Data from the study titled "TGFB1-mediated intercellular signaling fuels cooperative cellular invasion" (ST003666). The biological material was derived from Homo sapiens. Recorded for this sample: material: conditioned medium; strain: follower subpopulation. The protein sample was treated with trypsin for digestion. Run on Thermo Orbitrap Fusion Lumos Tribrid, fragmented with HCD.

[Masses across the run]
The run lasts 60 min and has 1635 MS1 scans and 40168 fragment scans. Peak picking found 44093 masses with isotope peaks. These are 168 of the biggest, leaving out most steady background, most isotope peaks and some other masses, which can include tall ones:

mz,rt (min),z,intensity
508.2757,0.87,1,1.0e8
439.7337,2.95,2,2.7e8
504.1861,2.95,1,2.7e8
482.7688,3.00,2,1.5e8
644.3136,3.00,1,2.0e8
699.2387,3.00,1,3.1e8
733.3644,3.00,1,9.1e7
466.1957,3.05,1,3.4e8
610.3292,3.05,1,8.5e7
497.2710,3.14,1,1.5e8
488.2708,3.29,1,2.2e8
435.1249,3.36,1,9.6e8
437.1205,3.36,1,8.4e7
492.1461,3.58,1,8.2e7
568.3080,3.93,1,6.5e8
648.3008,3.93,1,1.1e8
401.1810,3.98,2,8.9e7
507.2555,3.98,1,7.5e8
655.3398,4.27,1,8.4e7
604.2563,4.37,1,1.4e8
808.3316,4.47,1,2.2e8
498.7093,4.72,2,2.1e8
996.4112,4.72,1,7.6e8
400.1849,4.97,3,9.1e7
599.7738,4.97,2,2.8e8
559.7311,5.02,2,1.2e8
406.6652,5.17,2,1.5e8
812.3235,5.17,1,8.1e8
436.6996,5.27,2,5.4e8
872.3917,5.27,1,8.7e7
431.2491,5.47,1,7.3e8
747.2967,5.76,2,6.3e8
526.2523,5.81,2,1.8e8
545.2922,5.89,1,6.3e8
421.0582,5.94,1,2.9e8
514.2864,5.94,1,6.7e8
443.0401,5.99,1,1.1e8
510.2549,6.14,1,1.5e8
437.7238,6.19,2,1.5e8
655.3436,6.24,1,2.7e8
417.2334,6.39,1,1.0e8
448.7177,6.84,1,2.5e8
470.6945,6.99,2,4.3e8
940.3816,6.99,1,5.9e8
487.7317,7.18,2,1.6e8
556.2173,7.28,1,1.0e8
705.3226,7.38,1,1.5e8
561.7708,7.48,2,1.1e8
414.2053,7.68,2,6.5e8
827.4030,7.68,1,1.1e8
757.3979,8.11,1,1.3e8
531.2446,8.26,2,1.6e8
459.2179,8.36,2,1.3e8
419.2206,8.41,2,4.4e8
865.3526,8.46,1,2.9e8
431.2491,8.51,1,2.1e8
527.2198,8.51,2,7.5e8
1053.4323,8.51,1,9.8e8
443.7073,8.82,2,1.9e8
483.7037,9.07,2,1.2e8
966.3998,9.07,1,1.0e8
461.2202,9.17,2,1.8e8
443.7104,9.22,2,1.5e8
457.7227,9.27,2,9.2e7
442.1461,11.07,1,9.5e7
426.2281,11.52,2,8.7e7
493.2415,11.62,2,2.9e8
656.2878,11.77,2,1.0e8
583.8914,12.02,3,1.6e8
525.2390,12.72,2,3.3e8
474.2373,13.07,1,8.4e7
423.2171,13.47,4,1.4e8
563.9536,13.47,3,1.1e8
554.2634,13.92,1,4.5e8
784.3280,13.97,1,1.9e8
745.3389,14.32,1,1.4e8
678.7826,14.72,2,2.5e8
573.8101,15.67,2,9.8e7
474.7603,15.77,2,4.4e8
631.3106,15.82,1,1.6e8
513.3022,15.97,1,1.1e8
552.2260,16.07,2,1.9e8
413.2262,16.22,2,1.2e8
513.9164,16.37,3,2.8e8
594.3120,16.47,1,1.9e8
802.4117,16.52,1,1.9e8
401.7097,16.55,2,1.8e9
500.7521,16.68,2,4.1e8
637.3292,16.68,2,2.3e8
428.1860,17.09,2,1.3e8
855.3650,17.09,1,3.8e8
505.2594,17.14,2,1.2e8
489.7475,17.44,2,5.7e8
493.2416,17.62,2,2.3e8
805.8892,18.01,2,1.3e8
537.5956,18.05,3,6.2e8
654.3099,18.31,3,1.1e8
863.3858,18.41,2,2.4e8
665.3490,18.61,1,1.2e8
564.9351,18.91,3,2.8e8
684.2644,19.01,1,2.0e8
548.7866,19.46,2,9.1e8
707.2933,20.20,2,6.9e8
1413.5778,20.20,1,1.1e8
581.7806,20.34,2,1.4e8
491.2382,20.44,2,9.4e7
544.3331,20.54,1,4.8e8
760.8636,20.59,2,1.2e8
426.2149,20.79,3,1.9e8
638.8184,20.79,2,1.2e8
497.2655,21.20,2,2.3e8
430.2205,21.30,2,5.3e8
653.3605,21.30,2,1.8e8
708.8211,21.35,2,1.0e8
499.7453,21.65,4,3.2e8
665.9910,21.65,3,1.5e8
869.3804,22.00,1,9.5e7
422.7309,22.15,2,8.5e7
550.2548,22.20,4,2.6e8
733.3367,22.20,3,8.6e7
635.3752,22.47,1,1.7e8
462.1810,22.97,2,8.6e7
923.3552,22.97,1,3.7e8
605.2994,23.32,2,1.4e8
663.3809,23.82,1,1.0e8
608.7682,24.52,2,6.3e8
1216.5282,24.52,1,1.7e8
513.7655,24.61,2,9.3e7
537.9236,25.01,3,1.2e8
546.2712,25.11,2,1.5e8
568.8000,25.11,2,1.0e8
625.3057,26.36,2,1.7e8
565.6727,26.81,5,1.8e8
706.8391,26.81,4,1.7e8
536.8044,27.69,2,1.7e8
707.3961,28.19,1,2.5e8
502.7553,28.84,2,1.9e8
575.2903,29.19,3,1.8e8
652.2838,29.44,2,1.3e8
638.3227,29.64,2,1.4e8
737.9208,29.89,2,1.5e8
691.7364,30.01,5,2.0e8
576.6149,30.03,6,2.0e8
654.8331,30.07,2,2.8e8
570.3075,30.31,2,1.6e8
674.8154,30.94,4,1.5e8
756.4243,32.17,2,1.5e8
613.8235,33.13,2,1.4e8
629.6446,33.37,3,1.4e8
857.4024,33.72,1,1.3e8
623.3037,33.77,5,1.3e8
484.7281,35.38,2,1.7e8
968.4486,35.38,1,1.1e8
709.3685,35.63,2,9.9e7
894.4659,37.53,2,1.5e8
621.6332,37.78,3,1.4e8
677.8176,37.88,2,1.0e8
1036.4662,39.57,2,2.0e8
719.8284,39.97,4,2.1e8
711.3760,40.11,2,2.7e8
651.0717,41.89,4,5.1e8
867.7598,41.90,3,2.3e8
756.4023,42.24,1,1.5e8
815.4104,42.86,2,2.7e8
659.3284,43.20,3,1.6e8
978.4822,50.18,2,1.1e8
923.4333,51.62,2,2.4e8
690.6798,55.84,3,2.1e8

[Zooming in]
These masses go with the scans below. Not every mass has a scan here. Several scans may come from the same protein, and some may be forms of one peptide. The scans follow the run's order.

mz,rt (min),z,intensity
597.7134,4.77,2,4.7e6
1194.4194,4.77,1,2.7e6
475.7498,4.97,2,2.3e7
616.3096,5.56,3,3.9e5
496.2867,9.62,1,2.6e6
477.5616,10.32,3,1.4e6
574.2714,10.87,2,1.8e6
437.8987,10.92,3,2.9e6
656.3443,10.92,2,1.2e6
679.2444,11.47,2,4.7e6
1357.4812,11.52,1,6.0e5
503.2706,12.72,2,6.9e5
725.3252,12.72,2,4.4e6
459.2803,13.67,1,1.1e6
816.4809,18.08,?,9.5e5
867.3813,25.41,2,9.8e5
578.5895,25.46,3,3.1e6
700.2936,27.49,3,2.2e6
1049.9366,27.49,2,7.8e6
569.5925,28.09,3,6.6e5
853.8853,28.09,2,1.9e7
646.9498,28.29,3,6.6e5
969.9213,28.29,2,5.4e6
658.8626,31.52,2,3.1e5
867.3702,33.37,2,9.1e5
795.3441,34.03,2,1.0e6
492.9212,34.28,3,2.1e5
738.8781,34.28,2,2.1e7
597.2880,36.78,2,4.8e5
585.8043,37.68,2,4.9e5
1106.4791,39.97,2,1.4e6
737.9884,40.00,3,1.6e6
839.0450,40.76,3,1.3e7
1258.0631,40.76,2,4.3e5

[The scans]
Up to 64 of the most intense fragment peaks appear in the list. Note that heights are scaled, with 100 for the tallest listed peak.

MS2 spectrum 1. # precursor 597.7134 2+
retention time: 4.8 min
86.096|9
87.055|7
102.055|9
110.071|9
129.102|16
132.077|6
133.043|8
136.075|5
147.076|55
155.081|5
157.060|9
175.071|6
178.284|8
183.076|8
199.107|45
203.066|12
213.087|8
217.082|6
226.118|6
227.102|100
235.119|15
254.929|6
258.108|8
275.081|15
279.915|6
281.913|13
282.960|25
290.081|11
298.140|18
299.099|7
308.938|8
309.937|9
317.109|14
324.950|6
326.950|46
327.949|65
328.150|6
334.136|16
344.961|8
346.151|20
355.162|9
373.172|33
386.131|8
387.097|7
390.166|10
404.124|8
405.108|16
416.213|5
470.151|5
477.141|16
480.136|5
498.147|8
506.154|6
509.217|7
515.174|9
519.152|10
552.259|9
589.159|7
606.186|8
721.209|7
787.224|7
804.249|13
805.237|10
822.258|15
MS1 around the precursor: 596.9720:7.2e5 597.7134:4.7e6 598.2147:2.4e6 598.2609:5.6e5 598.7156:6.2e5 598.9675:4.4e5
Proposed peptides:
1) SDNC(+57.02)EDTPEAG 99%
From: Serotransferrin (TF, P02787)
Matched peaks:
147.076 → y2 +AG
373.172 → y4 +PE
203.066 → b2 +SD
317.109 → b3 +N
477.141 → b4 +C(+57.02)
606.186 → b5 +E
721.209 → b6 +D
822.258 → b7 +T
258.108 → y3-H2O
355.162 → y4-H2O
299.099 → b3-H2O
589.159 → b5-NH3
804.249 → b7-H2O
805.237 → b7-NH3
175.071 → a2
298.140 → int. PEA
328.150 → int. TPE
387.097 → int. C(+57.02)ED-H2O
404.124 → int. NC(+57.02)E
405.108 → int. C(+57.02)ED
506.154 → int. C(+57.02)EDT
519.152 → int. DNC(+57.02)E
87.055 → immonium N
102.055 → immonium E
133.043 → immonium C(cam)

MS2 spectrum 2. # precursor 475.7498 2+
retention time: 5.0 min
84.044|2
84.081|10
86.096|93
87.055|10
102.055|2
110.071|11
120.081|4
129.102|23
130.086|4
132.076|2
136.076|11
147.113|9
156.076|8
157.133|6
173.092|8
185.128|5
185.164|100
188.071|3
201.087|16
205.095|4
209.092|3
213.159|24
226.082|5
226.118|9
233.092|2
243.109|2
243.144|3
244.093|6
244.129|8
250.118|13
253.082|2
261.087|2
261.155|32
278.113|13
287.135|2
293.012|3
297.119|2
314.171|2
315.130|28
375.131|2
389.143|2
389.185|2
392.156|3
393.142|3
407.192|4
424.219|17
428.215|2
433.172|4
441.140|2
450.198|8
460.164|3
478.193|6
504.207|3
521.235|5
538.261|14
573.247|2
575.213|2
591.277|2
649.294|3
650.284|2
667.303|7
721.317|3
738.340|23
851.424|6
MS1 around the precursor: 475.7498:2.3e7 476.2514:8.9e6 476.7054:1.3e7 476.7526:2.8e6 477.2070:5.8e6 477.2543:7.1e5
Proposed peptides:
1) VLAENYNK 99%
From: Serotransferrin (TF, P02787)
Matched peaks:
147.113 → y1 +K
261.155 → y2 +N
424.219 → y3 +Y
538.261 → y4 +N
667.303 → y5 +E
738.340 → y6 +A
851.424 → y7 +L
213.159 → b2 +VL
129.102 → y1-H2O
130.086 → y1-NH3
243.144 → y2-H2O
244.129 → y2-NH3
407.192 → y3-NH3
521.235 → y4-NH3
649.294 → y5-H2O
650.284 → y5-NH3
721.317 → y6-NH3
185.164 → a2
157.133 → int. LA-CO
173.092 → int. AE-CO
185.128 → int. LA
201.087 → int. AE
226.082 → int. EN-H2O
244.093 → int. EN
250.118 → int. NY-CO
278.113 → int. NY
297.119 → int. AEN-H2O
314.171 → int. LAE
315.130 → int. AEN
392.156 → int. NYN
428.215 → int. LAEN
478.193 → int. AENY
84.044 → immonium E-H2O
84.081 → immonium K-NH3
86.096 → immonium L/I
87.055 → immonium N
102.055 → immonium E
136.076 → immonium Y

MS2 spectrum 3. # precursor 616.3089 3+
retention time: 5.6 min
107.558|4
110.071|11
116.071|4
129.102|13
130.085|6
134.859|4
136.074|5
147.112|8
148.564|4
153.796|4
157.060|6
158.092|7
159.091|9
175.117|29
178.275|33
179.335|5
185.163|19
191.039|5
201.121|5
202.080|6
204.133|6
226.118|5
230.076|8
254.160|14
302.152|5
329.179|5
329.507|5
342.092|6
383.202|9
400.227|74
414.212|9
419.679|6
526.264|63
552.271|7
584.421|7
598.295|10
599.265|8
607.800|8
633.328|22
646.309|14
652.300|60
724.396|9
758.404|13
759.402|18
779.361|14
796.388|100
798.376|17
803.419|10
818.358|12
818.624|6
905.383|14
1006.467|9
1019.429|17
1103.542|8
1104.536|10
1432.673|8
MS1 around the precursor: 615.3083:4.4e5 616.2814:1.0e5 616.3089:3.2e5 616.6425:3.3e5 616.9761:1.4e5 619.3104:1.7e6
Proposed peptides:
1) RQEAPVDPRPEGDPQR 90%
From: Endoplasmic reticulum mannosyl-oligosaccharide 1,2-alpha-mannosidase (MAN1B1, Q9UKM7)
Matched peaks:
175.117 → y1 +R
400.227 → y3 +PQ
798.376 → y7
526.264 → y9++ +PR
414.212 → b3 +RQE
796.388 → b7
158.092 → y1-NH3
383.202 → y3-NH3
779.361 → b7-NH3
226.118 → int. PQ
254.160 → int. PR
652.300 → int. PRPEGD

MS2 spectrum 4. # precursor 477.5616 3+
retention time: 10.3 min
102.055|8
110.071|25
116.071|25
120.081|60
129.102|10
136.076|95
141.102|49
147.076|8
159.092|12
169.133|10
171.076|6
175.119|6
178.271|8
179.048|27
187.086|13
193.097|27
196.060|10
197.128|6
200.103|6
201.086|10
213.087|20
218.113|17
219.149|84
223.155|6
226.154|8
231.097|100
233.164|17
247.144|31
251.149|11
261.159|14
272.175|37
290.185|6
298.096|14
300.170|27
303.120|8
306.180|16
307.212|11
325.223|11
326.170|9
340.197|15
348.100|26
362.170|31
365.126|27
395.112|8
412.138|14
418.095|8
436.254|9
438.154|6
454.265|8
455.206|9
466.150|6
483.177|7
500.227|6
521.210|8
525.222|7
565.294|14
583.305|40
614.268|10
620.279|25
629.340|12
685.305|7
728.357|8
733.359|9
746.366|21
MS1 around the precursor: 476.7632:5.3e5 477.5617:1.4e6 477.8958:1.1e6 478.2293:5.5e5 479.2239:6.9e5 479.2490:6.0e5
Proposed peptides:
1) KPVEEYANC(+57.02)HLA 99%
From: Serotransferrin (TF, P02787)
Matched peaks:
340.197 → y3 +HLA
500.227 → y4 +C(+57.02)
614.268 → y5 +N
685.305 → y6 +A
226.154 → b2 +KP
325.223 → b3 +V
454.265 → b4 +E
583.305 → b5 +E
746.366 → b6 +Y
307.212 → b3-H2O
436.254 → b4-H2O
565.294 → b5-H2O
728.357 → b6-H2O
326.170 → int. PVE
412.138 → int. NC(+57.02)H
483.177 → int. ANC(+57.02)H
525.222 → int. NC(+57.02)HL
102.055 → immonium E
110.071 → immonium H
136.076 → immonium Y

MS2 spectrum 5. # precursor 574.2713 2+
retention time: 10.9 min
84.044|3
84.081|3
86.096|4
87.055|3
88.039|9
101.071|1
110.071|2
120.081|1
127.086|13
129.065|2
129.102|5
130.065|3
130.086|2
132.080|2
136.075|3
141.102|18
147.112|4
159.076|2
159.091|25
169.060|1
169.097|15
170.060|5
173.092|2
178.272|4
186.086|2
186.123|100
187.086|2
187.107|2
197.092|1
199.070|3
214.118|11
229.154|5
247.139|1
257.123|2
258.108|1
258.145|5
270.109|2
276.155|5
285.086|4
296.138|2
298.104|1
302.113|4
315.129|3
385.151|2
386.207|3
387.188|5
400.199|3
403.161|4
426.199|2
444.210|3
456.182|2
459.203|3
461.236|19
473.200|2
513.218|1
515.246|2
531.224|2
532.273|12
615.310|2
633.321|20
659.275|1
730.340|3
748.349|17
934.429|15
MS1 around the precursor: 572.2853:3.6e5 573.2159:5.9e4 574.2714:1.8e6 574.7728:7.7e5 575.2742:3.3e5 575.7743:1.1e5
Proposed peptides:
1) NVWDTAGQEK 99%
From: GTP-binding nuclear protein Ran (RAN, P62826)
Matched peaks:
147.112 → y1 +K
276.155 → y2 +E
461.236 → y4 +GQ
532.273 → y5 +A
633.321 → y6 +T
748.349 → y7 +D
934.429 → y8 +W
214.118 → b2 +NV
400.199 → b3 +W
129.102 → y1-H2O
130.086 → y1-NH3
258.145 → y2-H2O
386.207 → y3-H2O
387.188 → y3-NH3
444.210 → y4-NH3
515.246 → y5-NH3
615.310 → y6-H2O
730.340 → y7-H2O
459.203 → y8-NH3++
197.092 → b2-NH3
87.055 → a1
186.123 → a2
129.065 → int. AG
173.092 → int. TA
186.086 → int. GQ
257.123 → int. AGQ
258.108 → int. QE
302.113 → int. WD
315.129 → int. GQE
385.151 → int. WDT-H2O
403.161 → int. WDT
84.044 → immonium E-H2O
84.081 → immonium K-NH3
88.039 → immonium D
101.071 → immonium Q
159.091 → immonium W

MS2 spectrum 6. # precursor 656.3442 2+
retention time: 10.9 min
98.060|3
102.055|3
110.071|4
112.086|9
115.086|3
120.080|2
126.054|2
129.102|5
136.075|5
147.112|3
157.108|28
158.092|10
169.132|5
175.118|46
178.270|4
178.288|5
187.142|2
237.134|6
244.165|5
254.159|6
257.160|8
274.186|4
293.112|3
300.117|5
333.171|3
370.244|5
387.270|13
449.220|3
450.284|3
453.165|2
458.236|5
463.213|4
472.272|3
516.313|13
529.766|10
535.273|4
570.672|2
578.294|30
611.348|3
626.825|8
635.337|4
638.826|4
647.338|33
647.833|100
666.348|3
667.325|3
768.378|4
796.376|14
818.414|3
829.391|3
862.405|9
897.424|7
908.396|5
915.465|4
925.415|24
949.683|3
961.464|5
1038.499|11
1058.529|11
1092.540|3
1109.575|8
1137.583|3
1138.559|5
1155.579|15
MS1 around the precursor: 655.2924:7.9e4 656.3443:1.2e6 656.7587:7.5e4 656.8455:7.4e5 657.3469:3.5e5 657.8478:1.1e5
Proposed peptides:
1) RPPVGC(+57.02)EELVR 99%
From: Insulin-like growth factor-binding protein 4 (IGFBP4, P22692)
Matched peaks:
175.118 → y1 +R
274.186 → y2 +V
387.270 → y3 +L
516.313 → y4 +E
862.405 → y7 +GC(+57.02)E
1058.529 → y9 +PV
529.766 → y9++
1155.579 → y10 +P
578.294 → y10++
254.159 → b2 +RP
450.284 → b4 +PV
796.376 → b7 +GC(+57.02)E
925.415 → b8 +E
463.213 → b8++
1038.499 → b9 +L
157.108 → y1-H2O
158.092 → y1-NH3
257.160 → y2-NH3
370.244 → y3-NH3
1138.559 → y10-NH3
237.134 → b2-NH3
908.396 → b8-NH3
768.378 → a7
897.424 → a8
647.338 → precursor-H2O++
647.833 → precursor-NH3++
102.055 → immonium E
112.086 → immonium R-NH3

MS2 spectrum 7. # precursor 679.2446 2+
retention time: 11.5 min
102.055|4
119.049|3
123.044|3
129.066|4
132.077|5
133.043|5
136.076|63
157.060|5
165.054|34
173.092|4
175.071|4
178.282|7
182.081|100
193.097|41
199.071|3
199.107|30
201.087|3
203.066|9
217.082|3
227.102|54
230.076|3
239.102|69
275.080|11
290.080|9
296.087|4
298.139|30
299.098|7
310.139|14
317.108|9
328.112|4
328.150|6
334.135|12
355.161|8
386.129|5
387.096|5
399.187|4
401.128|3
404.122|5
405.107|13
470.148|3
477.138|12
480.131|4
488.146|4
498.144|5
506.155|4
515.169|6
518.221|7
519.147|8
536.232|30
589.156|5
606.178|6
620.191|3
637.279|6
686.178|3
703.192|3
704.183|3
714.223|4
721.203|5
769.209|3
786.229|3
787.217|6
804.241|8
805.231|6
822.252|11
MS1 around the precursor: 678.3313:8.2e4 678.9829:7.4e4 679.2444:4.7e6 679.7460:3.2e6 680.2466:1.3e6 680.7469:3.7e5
Relative to scan 1, this peptide measures about 163.06 Da heavier. Shared peaks include that scan's b2, b3, b4, b5, b6 and b7. Shifted by that mass: that scan's y2 to 310.139 (y3 here), y4 to 536.232 (y5 here).
Proposed peptides:
1) SDNC(+57.02)EDTPEAGY 99%
From: Serotransferrin (TF, P02787)
Matched peaks:
182.081 → y1 +Y
239.102 → y2 +G
310.139 → y3 +A
536.232 → y5 +PE
637.279 → y6 +T
203.066 → b2 +SD
317.108 → b3 +N
477.138 → b4 +C(+57.02)
606.178 → b5 +E
721.203 → b6 +D
822.252 → b7 +T
518.221 → y5-H2O
299.098 → b3-H2O
589.156 → b5-NH3
703.192 → b6-H2O
704.183 → b6-NH3
804.241 → b7-H2O
805.231 → b7-NH3
175.071 → a2
129.066 → int. AG
173.092 → int. EA-CO
199.071 → int. DT-H2O
199.107 → int. TP
201.087 → int. EA
217.082 → int. DT
227.102 → int. PE
230.076 → int. DN
275.080 → int. NC(+57.02)
290.080 → int. C(+57.02)E
298.139 → int. PEA
328.150 → int. TPE
355.161 → int. PEAG
387.096 → int. C(+57.02)ED-H2O
399.187 → int. TPEA
404.122 → int. NC(+57.02)E
405.107 → int. C(+57.02)ED
506.155 → int. C(+57.02)EDT
519.147 → int. DNC(+57.02)E
102.055 → immonium E
133.043 → immonium C(cam)
136.076 → immonium Y

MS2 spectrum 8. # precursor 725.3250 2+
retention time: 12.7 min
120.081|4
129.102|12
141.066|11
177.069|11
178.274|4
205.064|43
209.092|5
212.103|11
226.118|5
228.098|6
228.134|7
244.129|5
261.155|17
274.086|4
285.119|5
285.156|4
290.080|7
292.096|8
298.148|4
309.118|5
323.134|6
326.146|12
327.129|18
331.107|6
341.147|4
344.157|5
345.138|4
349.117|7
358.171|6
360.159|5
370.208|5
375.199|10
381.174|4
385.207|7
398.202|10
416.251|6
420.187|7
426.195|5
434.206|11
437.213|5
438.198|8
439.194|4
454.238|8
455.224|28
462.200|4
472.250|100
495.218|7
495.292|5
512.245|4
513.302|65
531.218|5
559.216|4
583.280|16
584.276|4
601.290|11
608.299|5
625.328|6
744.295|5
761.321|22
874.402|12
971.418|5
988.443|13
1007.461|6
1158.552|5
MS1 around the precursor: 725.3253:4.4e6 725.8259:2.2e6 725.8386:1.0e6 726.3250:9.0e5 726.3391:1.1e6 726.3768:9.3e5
Proposed peptides:
1) M(+15.99)GSGLNLC(+57.02)EPNNK 99%
From: Serotransferrin (TF, P02787)
Matched peaks:
261.155 → y2 +NK
375.199 → y3 +N
472.250 → y4 +P
601.290 → y5 +E
761.321 → y6 +C(+57.02)
874.402 → y7 +L
988.443 → y8 +N
1158.552 → y10 +GL
205.064 → b2 +M(+15.99)G
292.096 → b3 +S
349.117 → b4 +G
462.200 → b5 +L
129.102 → y1-H2O
244.129 → y2-NH3
358.171 → y3-NH3
454.238 → y4-H2O
455.224 → y4-NH3
583.280 → y5-H2O
744.295 → y6-NH3
971.418 → y8-NH3
141.066 → b2-CH4SO
228.098 → b3-CH4SO
274.086 → b3-H2O
285.119 → b4-CH4SO
331.107 → b4-H2O
398.202 → b5-CH4SO
512.245 → b6-CH4SO
559.216 → b6-NH3
625.328 → b7-CH4SO
177.069 → a2
434.206 → a5
212.103 → int. PN
228.134 → int. LN
285.156 → int. GLN
290.080 → int. C(+57.02)E
323.134 → int. EPN-H2O
326.146 → int. PNN
341.147 → int. EPN

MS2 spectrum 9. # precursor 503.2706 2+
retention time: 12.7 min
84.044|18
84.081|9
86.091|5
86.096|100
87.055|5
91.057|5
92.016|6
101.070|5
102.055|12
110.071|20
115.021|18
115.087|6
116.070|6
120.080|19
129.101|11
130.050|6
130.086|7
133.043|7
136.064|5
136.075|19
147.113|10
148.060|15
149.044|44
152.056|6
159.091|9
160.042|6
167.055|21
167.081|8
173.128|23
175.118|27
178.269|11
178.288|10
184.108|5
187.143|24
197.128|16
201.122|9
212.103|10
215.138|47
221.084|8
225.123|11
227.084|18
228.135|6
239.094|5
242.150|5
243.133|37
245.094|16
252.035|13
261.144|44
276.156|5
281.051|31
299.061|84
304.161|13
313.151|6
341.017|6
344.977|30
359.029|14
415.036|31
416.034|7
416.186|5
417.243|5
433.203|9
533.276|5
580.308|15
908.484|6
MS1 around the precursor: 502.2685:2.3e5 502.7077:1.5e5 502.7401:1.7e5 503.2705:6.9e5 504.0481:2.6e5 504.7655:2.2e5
Proposed peptides:
1) PNTIYIER 90%
From: Sortilin-related receptor (SORL1, Q92673)
Matched peaks:
175.118 → y1 +R
304.161 → y2 +E
417.243 → y3 +I
580.308 → y4 +Y
908.484 → y7 +NTI
212.103 → b2 +PN
313.151 → b3 +T
184.108 → a2
84.044 → immonium E-H2O
86.096 → immonium L/I
87.055 → immonium N
102.055 → immonium E
136.075 → immonium Y

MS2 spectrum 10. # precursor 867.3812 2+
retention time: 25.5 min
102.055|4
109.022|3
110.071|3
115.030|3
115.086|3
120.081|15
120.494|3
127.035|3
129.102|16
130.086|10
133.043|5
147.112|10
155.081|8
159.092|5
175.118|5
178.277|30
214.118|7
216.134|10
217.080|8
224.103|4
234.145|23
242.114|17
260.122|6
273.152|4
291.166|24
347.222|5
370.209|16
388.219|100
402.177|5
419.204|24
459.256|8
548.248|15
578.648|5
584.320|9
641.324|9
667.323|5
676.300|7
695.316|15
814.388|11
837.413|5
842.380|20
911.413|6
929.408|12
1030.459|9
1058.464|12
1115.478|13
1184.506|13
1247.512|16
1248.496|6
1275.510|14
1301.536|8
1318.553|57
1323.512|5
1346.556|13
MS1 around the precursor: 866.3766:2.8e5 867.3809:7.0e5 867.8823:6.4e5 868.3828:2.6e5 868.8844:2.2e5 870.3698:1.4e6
Proposed peptides:
1) RFDEFFSEGC(+57.02)APGSK 99%
From: Serotransferrin (TF, P02787)
Matched peaks:
147.112 → y1 +K
234.145 → y2 +S
291.166 → y3 +G
388.219 → y4 +P
459.256 → y5 +A
676.300 → y7 +GC(+57.02)
419.204 → b3 +RFD
548.248 → b4 +E
695.316 → b5 +F
842.380 → b6 +F
929.408 → b7 +S
1058.464 → b8 +E
1115.478 → b9 +G
1275.510 → b10 +C(+57.02)
1346.556 → b11 +A
129.102 → y1-H2O
130.086 → y1-NH3
216.134 → y2-H2O
273.152 → y3-H2O
370.209 → y4-H2O
402.177 → b3-NH3
911.413 → b7-H2O
667.323 → a5
814.388 → a6
1030.459 → a8
1247.512 → a10
1318.553 → a11
155.081 → int. PG
217.080 → int. SE
224.103 → int. PGS-H2O
242.114 → int. PGS
102.055 → immonium E
120.081 → immonium F
133.043 → immonium C(cam)

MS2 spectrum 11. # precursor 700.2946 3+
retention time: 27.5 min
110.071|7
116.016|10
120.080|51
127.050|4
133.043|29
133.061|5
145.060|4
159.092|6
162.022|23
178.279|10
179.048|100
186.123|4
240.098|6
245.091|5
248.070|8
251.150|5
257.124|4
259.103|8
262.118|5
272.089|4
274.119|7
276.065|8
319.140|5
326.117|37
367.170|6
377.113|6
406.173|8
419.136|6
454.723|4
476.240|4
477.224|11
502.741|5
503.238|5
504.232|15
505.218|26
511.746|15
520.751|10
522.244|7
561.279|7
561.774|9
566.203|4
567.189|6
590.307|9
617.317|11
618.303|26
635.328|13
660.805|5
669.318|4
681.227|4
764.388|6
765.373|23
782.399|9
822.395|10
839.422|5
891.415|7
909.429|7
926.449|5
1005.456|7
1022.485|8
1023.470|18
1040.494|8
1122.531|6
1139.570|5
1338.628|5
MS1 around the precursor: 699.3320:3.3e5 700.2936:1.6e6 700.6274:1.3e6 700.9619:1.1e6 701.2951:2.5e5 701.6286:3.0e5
Proposed peptides:
1) QQQHLFGSNVTDC(+57.02)SGNFC(+57.02) 99%
From: Serotransferrin (TF, P02787)
Matched peaks:
179.048 → y1 +C(+57.02)
326.117 → y2 +F
257.124 → b2 +QQ
522.244 → b4 +QH
635.328 → b5 +L
782.399 → b6 +F
839.422 → b7 +G
926.449 → b8 +S
1040.494 → b9 +N
520.751 → b9++
1139.570 → b10 +V
566.203 → y5-H2O
567.189 → y5-NH3
240.098 → b2-NH3
367.170 → b3-H2O
504.232 → b4-H2O
505.218 → b4-NH3
617.317 → b5-H2O
618.303 → b5-NH3
764.388 → b6-H2O
765.373 → b6-NH3
822.395 → b7-NH3
909.429 → b8-NH3
454.723 → b8-H2O++
1022.485 → b9-H2O
1023.470 → b9-NH3
511.746 → b9-H2O++
1122.531 → b10-NH3
561.279 → b10-H2O++
561.774 → b10-NH3++
1338.628 → b12-NH3
669.318 → b12-H2O++
127.050 → int. GS-H2O
145.060 → int. GS
248.070 → int. C(+57.02)S
251.150 → int. HL
259.103 → int. GSN
262.118 → int. NF
276.065 → int. DC(+57.02)
319.140 → int. GNF
377.113 → int. TDC(+57.02)
406.173 → int. FGSN
419.136 → int. C(+57.02)SGN
110.071 → immonium H
120.080 → immonium F
133.043 → immonium C(cam)

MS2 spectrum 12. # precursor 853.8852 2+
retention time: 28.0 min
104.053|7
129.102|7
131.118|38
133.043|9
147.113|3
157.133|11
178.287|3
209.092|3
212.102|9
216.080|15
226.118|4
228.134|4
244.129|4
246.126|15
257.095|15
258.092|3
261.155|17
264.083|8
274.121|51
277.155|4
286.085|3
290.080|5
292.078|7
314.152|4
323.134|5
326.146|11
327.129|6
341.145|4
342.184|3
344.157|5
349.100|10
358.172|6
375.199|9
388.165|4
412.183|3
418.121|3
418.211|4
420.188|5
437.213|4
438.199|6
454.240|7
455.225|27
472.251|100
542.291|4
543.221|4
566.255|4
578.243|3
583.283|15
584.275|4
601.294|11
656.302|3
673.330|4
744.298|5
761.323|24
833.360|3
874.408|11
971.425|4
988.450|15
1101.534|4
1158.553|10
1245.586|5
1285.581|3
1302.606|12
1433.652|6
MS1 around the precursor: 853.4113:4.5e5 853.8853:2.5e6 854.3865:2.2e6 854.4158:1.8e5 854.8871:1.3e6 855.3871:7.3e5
Relative to scan 8, the neutral mass is about 257.12 Da heavier. Recurring here: scan 8's y2, y3, y4, y5, y6, y7, y8 and y10.
Proposed peptides:
1) LC(+57.02)MGSGLNLC(+57.02)EPNNK 99%
From: Serotransferrin (TF, P02787)
Matched peaks:
147.113 → y1 +K
261.155 → y2 +N
375.199 → y3 +N
472.251 → y4 +P
601.294 → y5 +E
761.323 → y6 +C(+57.02)
874.408 → y7 +L
988.450 → y8 +N
1101.534 → y9 +L
1158.553 → y10 +G
1245.586 → y11 +S
1302.606 → y12 +G
1433.652 → y13 +M
274.121 → b2 +LC(+57.02)
833.360 → b8
129.102 → y1-H2O
244.129 → y2-NH3
358.172 → y3-NH3
454.240 → y4-H2O
455.225 → y4-NH3
583.283 → y5-H2O
744.298 → y6-NH3
971.425 → y8-NH3
1285.581 → y12-NH3
246.126 → a2
212.102 → int. PN
228.134 → int. LN
264.083 → int. C(+57.02)M-CO
290.080 → int. C(+57.02)E
292.078 → int. C(+57.02)M
323.134 → int. EPN-H2O
326.146 → int. PNN
341.145 → int. EPN
349.100 → int. C(+57.02)MG
388.165 → int. NLC(+57.02)
104.053 → immonium M
133.043 → immonium C(cam)

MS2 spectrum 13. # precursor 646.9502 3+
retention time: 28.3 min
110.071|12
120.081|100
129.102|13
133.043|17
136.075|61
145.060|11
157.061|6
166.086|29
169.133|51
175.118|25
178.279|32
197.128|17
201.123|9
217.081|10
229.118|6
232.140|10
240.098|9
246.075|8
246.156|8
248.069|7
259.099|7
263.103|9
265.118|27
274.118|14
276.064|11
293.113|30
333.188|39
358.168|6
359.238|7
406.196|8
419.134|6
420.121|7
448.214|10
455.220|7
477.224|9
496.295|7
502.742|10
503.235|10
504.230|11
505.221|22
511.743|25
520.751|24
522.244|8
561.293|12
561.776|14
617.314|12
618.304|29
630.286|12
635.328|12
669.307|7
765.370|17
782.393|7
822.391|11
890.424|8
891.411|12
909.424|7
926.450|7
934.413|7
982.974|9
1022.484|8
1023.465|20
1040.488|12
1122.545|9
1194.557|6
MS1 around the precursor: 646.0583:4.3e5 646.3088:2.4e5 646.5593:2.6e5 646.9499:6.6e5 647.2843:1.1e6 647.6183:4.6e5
Compared with scan 11, the neutral mass is about 160.03 Da lighter. Recurring here: that scan's b4, b5, b6, b8, b9 and b9++. Moved by the same mass: that scan's y2 to 166.086 (y1 here).
Proposed peptides:
1) QQQHLFGSNVTDC(+57.02)SGNF 90%
From: Serotransferrin (TF, P02787)
Matched peaks:
166.086 → y1 +F
522.244 → b4
635.328 → b5 +L
782.393 → b6 +F
926.450 → b8 +GS
1040.488 → b9 +N
520.751 → b9++
263.103 → y2-NH3
240.098 → b2-NH3
504.230 → b4-H2O
505.221 → b4-NH3
617.314 → b5-H2O
618.304 → b5-NH3
765.370 → b6-NH3
822.391 → b7-NH3
909.424 → b8-NH3
455.220 → b8-NH3++
1022.484 → b9-H2O
1023.465 → b9-NH3
511.743 → b9-H2O++
1122.545 → b10-NH3
561.776 → b10-NH3++
669.307 → b12-H2O++
145.060 → int. GS
201.123 → int. VT
217.081 → int. TD
248.069 → int. C(+57.02)S
276.064 → int. DC(+57.02)
419.134 → int. C(+57.02)SGN
420.121 → int. DC(+57.02)SG
110.071 → immonium H
120.081 → immonium F
133.043 → immonium C(cam)

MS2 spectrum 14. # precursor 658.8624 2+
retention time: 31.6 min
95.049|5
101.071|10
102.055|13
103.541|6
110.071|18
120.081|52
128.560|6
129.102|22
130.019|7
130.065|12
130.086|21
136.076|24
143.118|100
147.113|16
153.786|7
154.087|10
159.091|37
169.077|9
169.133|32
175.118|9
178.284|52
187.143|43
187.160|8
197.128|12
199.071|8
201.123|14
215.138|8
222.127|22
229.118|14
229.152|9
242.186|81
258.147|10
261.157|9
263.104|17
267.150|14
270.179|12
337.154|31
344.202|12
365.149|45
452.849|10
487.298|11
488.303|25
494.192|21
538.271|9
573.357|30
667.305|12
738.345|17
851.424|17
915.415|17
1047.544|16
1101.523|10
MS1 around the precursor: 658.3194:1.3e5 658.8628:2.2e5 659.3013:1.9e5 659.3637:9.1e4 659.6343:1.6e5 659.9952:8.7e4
Compared with scan 2, this peptide measures about 366.23 Da heavier. Recurring here: that scan's y1, y2, y4, y5, y6 and y7.
Proposed peptides:
1) GLVPVLAENYNK 99%
From: Serotransferrin (TF, P02787)
Matched peaks:
147.113 → y1 +K
261.157 → y2 +N
538.271 → y4 +NY
667.305 → y5 +E
738.345 → y6 +A
851.424 → y7 +L
1047.544 → y9 +PV
270.179 → b3 +GLV
129.102 → y1-H2O
130.086 → y1-NH3
143.118 → a2
242.186 → a3
102.055 → immonium E
136.076 → immonium Y

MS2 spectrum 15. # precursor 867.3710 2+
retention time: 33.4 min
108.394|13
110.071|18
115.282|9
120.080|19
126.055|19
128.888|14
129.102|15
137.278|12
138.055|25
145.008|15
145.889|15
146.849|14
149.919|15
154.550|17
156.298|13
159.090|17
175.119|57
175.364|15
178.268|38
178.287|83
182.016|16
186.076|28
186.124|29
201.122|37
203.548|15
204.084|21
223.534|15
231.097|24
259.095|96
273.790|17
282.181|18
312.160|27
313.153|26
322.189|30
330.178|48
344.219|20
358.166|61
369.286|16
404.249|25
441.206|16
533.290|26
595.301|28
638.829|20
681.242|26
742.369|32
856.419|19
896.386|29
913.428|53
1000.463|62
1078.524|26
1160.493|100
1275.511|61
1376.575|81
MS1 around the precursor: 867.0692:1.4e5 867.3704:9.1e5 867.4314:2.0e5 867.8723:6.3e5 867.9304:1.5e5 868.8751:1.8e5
Proposed peptides:
1) GSNVTDC(+57.02)SGNFC(+57.02)LFR 99%
From: Serotransferrin (TF, P02787)
Matched peaks:
175.119 → y1 +R
322.189 → y2 +F
595.301 → y4 +C(+57.02)L
742.369 → y5 +F
856.419 → y6 +N
913.428 → y7 +G
1000.463 → y8 +S
1160.493 → y9 +C(+57.02)
1275.511 → y10 +D
1376.575 → y11 +T
358.166 → b4
441.206 → b5-H2O
330.178 → a4
120.080 → immonium F

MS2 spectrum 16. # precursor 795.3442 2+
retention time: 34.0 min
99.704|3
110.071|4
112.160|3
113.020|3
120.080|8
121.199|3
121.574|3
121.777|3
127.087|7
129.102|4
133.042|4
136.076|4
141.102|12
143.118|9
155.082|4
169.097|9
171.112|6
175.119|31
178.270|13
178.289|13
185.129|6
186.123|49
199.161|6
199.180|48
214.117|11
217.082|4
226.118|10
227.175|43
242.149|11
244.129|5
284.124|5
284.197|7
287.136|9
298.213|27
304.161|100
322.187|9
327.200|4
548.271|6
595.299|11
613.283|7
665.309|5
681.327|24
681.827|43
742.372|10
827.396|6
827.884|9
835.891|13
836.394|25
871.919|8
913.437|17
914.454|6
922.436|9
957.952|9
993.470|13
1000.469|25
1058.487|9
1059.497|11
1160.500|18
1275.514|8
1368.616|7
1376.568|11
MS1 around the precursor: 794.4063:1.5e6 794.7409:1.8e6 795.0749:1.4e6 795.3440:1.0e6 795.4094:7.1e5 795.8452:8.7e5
Against scan 15, this peptide measures about 144.05 Da lighter. The peaks in common include scan 15's y2, y4, y5, y7, y8, y9, y10 and y11. Shifted by that mass: scan 15's b4 to 214.117 (b2 here).
Proposed peptides:
1) NVTDC(+57.02)SGNFC(+57.02)LFR 99%
From: Serotransferrin (TF, P02787)
Matched peaks:
175.119 → y1 +R
322.187 → y2 +F
595.299 → y4 +C(+57.02)L
742.372 → y5 +F
913.437 → y7 +GN
1000.469 → y8 +S
1160.500 → y9 +C(+57.02)
1275.514 → y10 +D
1376.568 → y11 +T
214.117 → b2 +NV
186.123 → a2
120.080 → immonium F
133.042 → immonium C(cam)

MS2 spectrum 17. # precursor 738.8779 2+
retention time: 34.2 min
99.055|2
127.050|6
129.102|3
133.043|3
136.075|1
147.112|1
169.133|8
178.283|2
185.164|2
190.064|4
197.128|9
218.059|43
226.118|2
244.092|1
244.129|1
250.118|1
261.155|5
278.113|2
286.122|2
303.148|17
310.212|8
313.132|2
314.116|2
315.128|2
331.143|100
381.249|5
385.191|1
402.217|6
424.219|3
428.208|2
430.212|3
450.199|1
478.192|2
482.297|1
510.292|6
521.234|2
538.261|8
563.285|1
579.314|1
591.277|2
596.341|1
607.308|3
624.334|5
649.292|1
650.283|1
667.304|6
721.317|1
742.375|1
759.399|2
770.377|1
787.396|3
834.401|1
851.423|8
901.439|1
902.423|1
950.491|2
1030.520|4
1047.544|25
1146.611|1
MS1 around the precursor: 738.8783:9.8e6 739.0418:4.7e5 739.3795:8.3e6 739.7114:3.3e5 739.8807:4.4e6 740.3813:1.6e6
Against scan 14, this peptide measures about 160.03 Da heavier. Shared peaks include scan 14's y1, y2, y4, y5, y7 and y9. Shifted by that mass: scan 14's b3 to 430.212 (b4 here).
Proposed peptides:
1) C(+57.02)GLVPVLAENYNK 99%
From: Serotransferrin (TF, P02787)
Matched peaks:
147.112 → y1 +K
261.155 → y2 +N
424.219 → y3 +Y
538.261 → y4 +N
667.304 → y5 +E
851.423 → y7 +LA
950.491 → y8 +V
1047.544 → y9 +P
1146.611 → y10 +V
218.059 → b2 +C(+57.02)G
331.143 → b3 +L
430.212 → b4 +V
129.102 → y1-H2O
244.129 → y2-NH3
521.234 → y4-NH3
649.292 → y5-H2O
650.283 → y5-NH3
721.317 → y6-NH3
834.401 → y7-NH3
1030.520 → y9-NH3
313.132 → b3-H2O
133.043 → a1
190.064 → a2
303.148 → a3
402.217 → a4
169.133 → int. VP-CO
197.128 → int. VP
244.092 → int. EN
250.118 → int. NY-CO
278.113 → int. NY
310.212 → int. LVP
315.128 → int. AEN
381.249 → int. PVLA
478.192 → int. AENY
510.292 → int. PVLAE
624.334 → int. PVLAEN
136.075 → immonium Y

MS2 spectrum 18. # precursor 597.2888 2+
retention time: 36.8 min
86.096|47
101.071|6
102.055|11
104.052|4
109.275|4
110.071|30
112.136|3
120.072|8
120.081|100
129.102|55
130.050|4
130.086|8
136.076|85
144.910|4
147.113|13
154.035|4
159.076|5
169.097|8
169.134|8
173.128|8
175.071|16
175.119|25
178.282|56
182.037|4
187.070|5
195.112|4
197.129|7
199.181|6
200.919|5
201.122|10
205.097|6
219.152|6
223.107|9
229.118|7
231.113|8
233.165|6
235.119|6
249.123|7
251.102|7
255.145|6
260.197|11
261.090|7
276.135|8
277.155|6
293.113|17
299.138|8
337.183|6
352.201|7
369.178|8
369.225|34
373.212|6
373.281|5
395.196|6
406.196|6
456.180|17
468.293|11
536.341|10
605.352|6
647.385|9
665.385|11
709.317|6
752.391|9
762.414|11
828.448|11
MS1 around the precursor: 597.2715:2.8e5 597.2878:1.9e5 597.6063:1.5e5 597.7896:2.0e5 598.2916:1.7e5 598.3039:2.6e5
Proposed peptides:
1) DSYYEYLLK 95%
From: Endoplasmic reticulum mannosyl-oligosaccharide 1,2-alpha-mannosidase (MAN1B1, Q9UKM7) (or a close relative)
Matched peaks:
147.113 → y1 +K
260.197 → y2 +L
373.281 → y3 +L
536.341 → y4 +Y
665.385 → y5 +E
828.448 → y6 +Y
129.102 → y1-H2O
130.086 → y1-NH3
175.071 → a2
406.196 → int. EYL
86.096 → immonium L/I
102.055 → immonium E
136.076 → immonium Y

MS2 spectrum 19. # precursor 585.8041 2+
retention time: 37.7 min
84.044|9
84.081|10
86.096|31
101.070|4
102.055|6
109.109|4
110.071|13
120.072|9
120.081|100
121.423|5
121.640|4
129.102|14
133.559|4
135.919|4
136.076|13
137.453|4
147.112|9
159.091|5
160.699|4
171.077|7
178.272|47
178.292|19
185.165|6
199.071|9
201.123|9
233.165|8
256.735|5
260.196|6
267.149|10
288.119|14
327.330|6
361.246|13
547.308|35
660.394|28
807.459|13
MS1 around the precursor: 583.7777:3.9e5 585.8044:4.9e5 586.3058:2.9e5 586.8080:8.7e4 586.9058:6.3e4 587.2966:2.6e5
Proposed peptides:
1) ESFFLGETLK 99%
From: Endoplasmic reticulum mannosyl-oligosaccharide 1,2-alpha-mannosidase (MAN1B1, Q9UKM7)
Matched peaks:
147.112 → y1 +K
260.196 → y2 +L
361.246 → y3 +T
547.308 → y5 +GE
660.394 → y6 +L
807.459 → y7 +F
129.102 → y1-H2O
199.071 → b2-H2O
102.055 → a1
288.119 → int. GET
84.044 → immonium E-H2O
84.081 → immonium K-NH3
86.096 → immonium L/I
120.081 → immonium F

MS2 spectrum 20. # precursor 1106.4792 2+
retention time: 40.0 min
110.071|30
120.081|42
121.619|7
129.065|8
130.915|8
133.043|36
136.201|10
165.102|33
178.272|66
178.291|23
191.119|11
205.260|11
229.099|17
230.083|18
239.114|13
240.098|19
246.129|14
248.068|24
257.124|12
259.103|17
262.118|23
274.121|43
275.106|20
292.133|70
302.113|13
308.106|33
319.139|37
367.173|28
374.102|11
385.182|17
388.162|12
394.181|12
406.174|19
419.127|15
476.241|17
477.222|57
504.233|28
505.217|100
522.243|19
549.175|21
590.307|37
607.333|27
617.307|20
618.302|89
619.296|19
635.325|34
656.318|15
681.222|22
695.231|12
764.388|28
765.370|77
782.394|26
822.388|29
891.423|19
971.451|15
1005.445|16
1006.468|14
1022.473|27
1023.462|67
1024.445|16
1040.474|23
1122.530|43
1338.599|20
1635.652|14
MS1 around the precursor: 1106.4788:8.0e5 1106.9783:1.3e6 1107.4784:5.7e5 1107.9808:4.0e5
Relative to scan 11, this peptide measures about 113.08 Da heavier. Recurring here: scan 11's b2, b4, b5 and b6. Shifted by that mass: scan 11's y1 to 292.133 (y2 here).
Proposed peptides:
1) QQQHLFGSNVTDC(+57.02)SGNFC(+57.02)L 90%
From: Serotransferrin (TF, P02787)
Matched peaks:
292.133 → y2 +C(+57.02)L
257.124 → b2 +QQ
385.182 → b3 +Q
522.243 → b4 +H
635.325 → b5 +L
782.394 → b6 +F
274.121 → y2-H2O
239.114 → b2-H2O
240.098 → b2-NH3
367.173 → b3-H2O
504.233 → b4-H2O
505.217 → b4-NH3
617.307 → b5-H2O
618.302 → b5-NH3
764.388 → b6-H2O
765.370 → b6-NH3
822.388 → b7-NH3
1022.473 → b9-H2O
1023.462 → b9-NH3
1122.530 → b10-NH3
1338.599 → b12-NH3
607.333 → a5
248.068 → int. C(+57.02)S
259.103 → int. GSN
262.118 → int. NF
308.106 → int. FC(+57.02)
319.139 → int. GNF
394.181 → int. QQH
406.174 → int. FGSN
110.071 → immonium H
120.081 → immonium F
133.043 → immonium C(cam)

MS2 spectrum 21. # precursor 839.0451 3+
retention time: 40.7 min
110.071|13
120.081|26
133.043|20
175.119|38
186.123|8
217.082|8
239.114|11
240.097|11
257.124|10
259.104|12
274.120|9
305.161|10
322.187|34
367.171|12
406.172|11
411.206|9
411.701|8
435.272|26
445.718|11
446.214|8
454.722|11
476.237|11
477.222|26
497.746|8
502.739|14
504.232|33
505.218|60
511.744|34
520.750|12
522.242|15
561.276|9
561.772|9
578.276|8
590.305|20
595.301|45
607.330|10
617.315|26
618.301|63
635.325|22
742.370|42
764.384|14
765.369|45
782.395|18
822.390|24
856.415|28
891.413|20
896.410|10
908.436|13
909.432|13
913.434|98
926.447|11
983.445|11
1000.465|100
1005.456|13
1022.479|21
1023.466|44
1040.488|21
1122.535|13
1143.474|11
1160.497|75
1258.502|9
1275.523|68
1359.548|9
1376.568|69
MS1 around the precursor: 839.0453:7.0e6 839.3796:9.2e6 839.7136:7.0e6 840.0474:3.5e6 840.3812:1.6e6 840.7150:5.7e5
Relative to scan 20, this peptide measures about 303.17 Da heavier. Shared peaks include that scan's b2, b4, b5 and b6. Moved by the same mass: scan 20's y2 to 595.301 (y4 here).
Proposed peptides:
1) QQQHLFGSNVTDC(+57.02)SGNFC(+57.02)LFR 99%
From: Serotransferrin (TF, P02787)
Matched peaks:
175.119 → y1 +R
322.187 → y2 +F
435.272 → y3 +L
595.301 → y4 +C(+57.02)
742.370 → y5 +F
856.415 → y6 +N
913.434 → y7 +G
1000.465 → y8 +S
1160.497 → y9 +C(+57.02)
1275.523 → y10 +D
1376.568 → y11 +T
257.124 → b2 +QQ
522.242 → b4 +QH
635.325 → b5 +L
782.395 → b6 +F
926.447 → b8 +GS
1040.488 → b9 +N
520.750 → b9++
305.161 → y2-NH3
578.276 → y4-NH3
896.410 → y7-NH3
983.445 → y8-NH3
1143.474 → y9-NH3
1258.502 → y10-NH3
1359.548 → y11-NH3
239.114 → b2-H2O
240.097 → b2-NH3
367.171 → b3-H2O
504.232 → b4-H2O
505.218 → b4-NH3
617.315 → b5-H2O
618.301 → b5-NH3
764.384 → b6-H2O
765.369 → b6-NH3
822.390 → b7-NH3
411.206 → b7-H2O++
411.701 → b7-NH3++
908.436 → b8-H2O
454.722 → b8-H2O++
1022.479 → b9-H2O
1023.466 → b9-NH3
511.744 → b9-H2O++
1122.535 → b10-NH3
561.276 → b10-H2O++
561.772 → b10-NH3++
607.330 → a5
217.082 → int. TD
259.104 → int. GSN
274.120 → int. C(+57.02)L
406.172 → int. FGSN
110.071 → immonium H
120.081 → immonium F
133.043 → immonium C(cam)
909.432 → b8-H2O M+1

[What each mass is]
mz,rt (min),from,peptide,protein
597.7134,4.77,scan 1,SDNC(+57.02)EDTPEAG,TF
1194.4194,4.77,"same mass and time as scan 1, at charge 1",SDNC(+57.02)EDTPEAG,TF
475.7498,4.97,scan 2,VLAENYNK,TF
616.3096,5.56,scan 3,RQEAPVDPRPEGDPQR,MAN1B1
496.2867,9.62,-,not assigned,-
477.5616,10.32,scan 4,KPVEEYANC(+57.02)HLA,TF
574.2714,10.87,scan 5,NVWDTAGQEK,RAN
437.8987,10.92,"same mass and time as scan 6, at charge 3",RPPVGC(+57.02)EELVR,IGFBP4
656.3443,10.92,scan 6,RPPVGC(+57.02)EELVR,IGFBP4
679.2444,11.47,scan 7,SDNC(+57.02)EDTPEAGY,TF
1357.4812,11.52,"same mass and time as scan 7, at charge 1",SDNC(+57.02)EDTPEAGY,TF
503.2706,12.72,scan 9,PNTIYIER,SORL1
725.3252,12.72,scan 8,M(+15.99)GSGLNLC(+57.02)EPNNK,TF
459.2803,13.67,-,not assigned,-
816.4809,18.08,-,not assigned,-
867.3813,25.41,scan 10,RFDEFFSEGC(+57.02)APGSK,TF
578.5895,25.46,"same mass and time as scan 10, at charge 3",RFDEFFSEGC(+57.02)APGSK,TF
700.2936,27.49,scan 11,QQQHLFGSNVTDC(+57.02)SGNFC(+57.02),TF
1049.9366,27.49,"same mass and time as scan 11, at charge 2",QQQHLFGSNVTDC(+57.02)SGNFC(+57.02),TF
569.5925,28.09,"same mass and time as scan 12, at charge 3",LC(+57.02)MGSGLNLC(+57.02)EPNNK,TF
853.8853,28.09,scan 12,LC(+57.02)MGSGLNLC(+57.02)EPNNK,TF
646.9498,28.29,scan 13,QQQHLFGSNVTDC(+57.02)SGNF,TF
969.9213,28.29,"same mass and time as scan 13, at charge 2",QQQHLFGSNVTDC(+57.02)SGNF,TF
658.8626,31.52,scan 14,GLVPVLAENYNK,TF
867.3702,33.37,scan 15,GSNVTDC(+57.02)SGNFC(+57.02)LFR,TF
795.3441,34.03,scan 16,NVTDC(+57.02)SGNFC(+57.02)LFR,TF
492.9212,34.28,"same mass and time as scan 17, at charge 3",C(+57.02)GLVPVLAENYNK,TF
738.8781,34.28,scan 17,C(+57.02)GLVPVLAENYNK,TF
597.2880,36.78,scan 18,DSYYEYLLK,MAN1B1 (or a close relative)
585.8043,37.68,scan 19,ESFFLGETLK,MAN1B1
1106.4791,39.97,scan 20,QQQHLFGSNVTDC(+57.02)SGNFC(+57.02)L,TF
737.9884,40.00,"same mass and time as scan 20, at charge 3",QQQHLFGSNVTDC(+57.02)SGNFC(+57.02)L,TF
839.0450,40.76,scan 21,QQQHLFGSNVTDC(+57.02)SGNFC(+57.02)LFR,TF
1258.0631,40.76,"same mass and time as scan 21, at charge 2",QQQHLFGSNVTDC(+57.02)SGNFC(+57.02)LFR,TF

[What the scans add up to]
- Scans 1, 2, 4, 7, 8, 10, 11, 12, 13, 14, 15, 16, 17, 20 and 21: 15 peptides of Serotransferrin (TF, P02787). These scans cover residues 421-445, 494-508, 516-530, 588-599 and 622-642 of its 698 residues.
- Scans 3, 18 and 19: 3 peptides of Endoplasmic reticulum mannosyl-oligosaccharide 1,2-alpha-mannosidase (MAN1B1, Q9UKM7). These scans cover residues 188-203, 463-471 and 657-666 of its 699 residues. 1 of the peptides could also come from a close relative.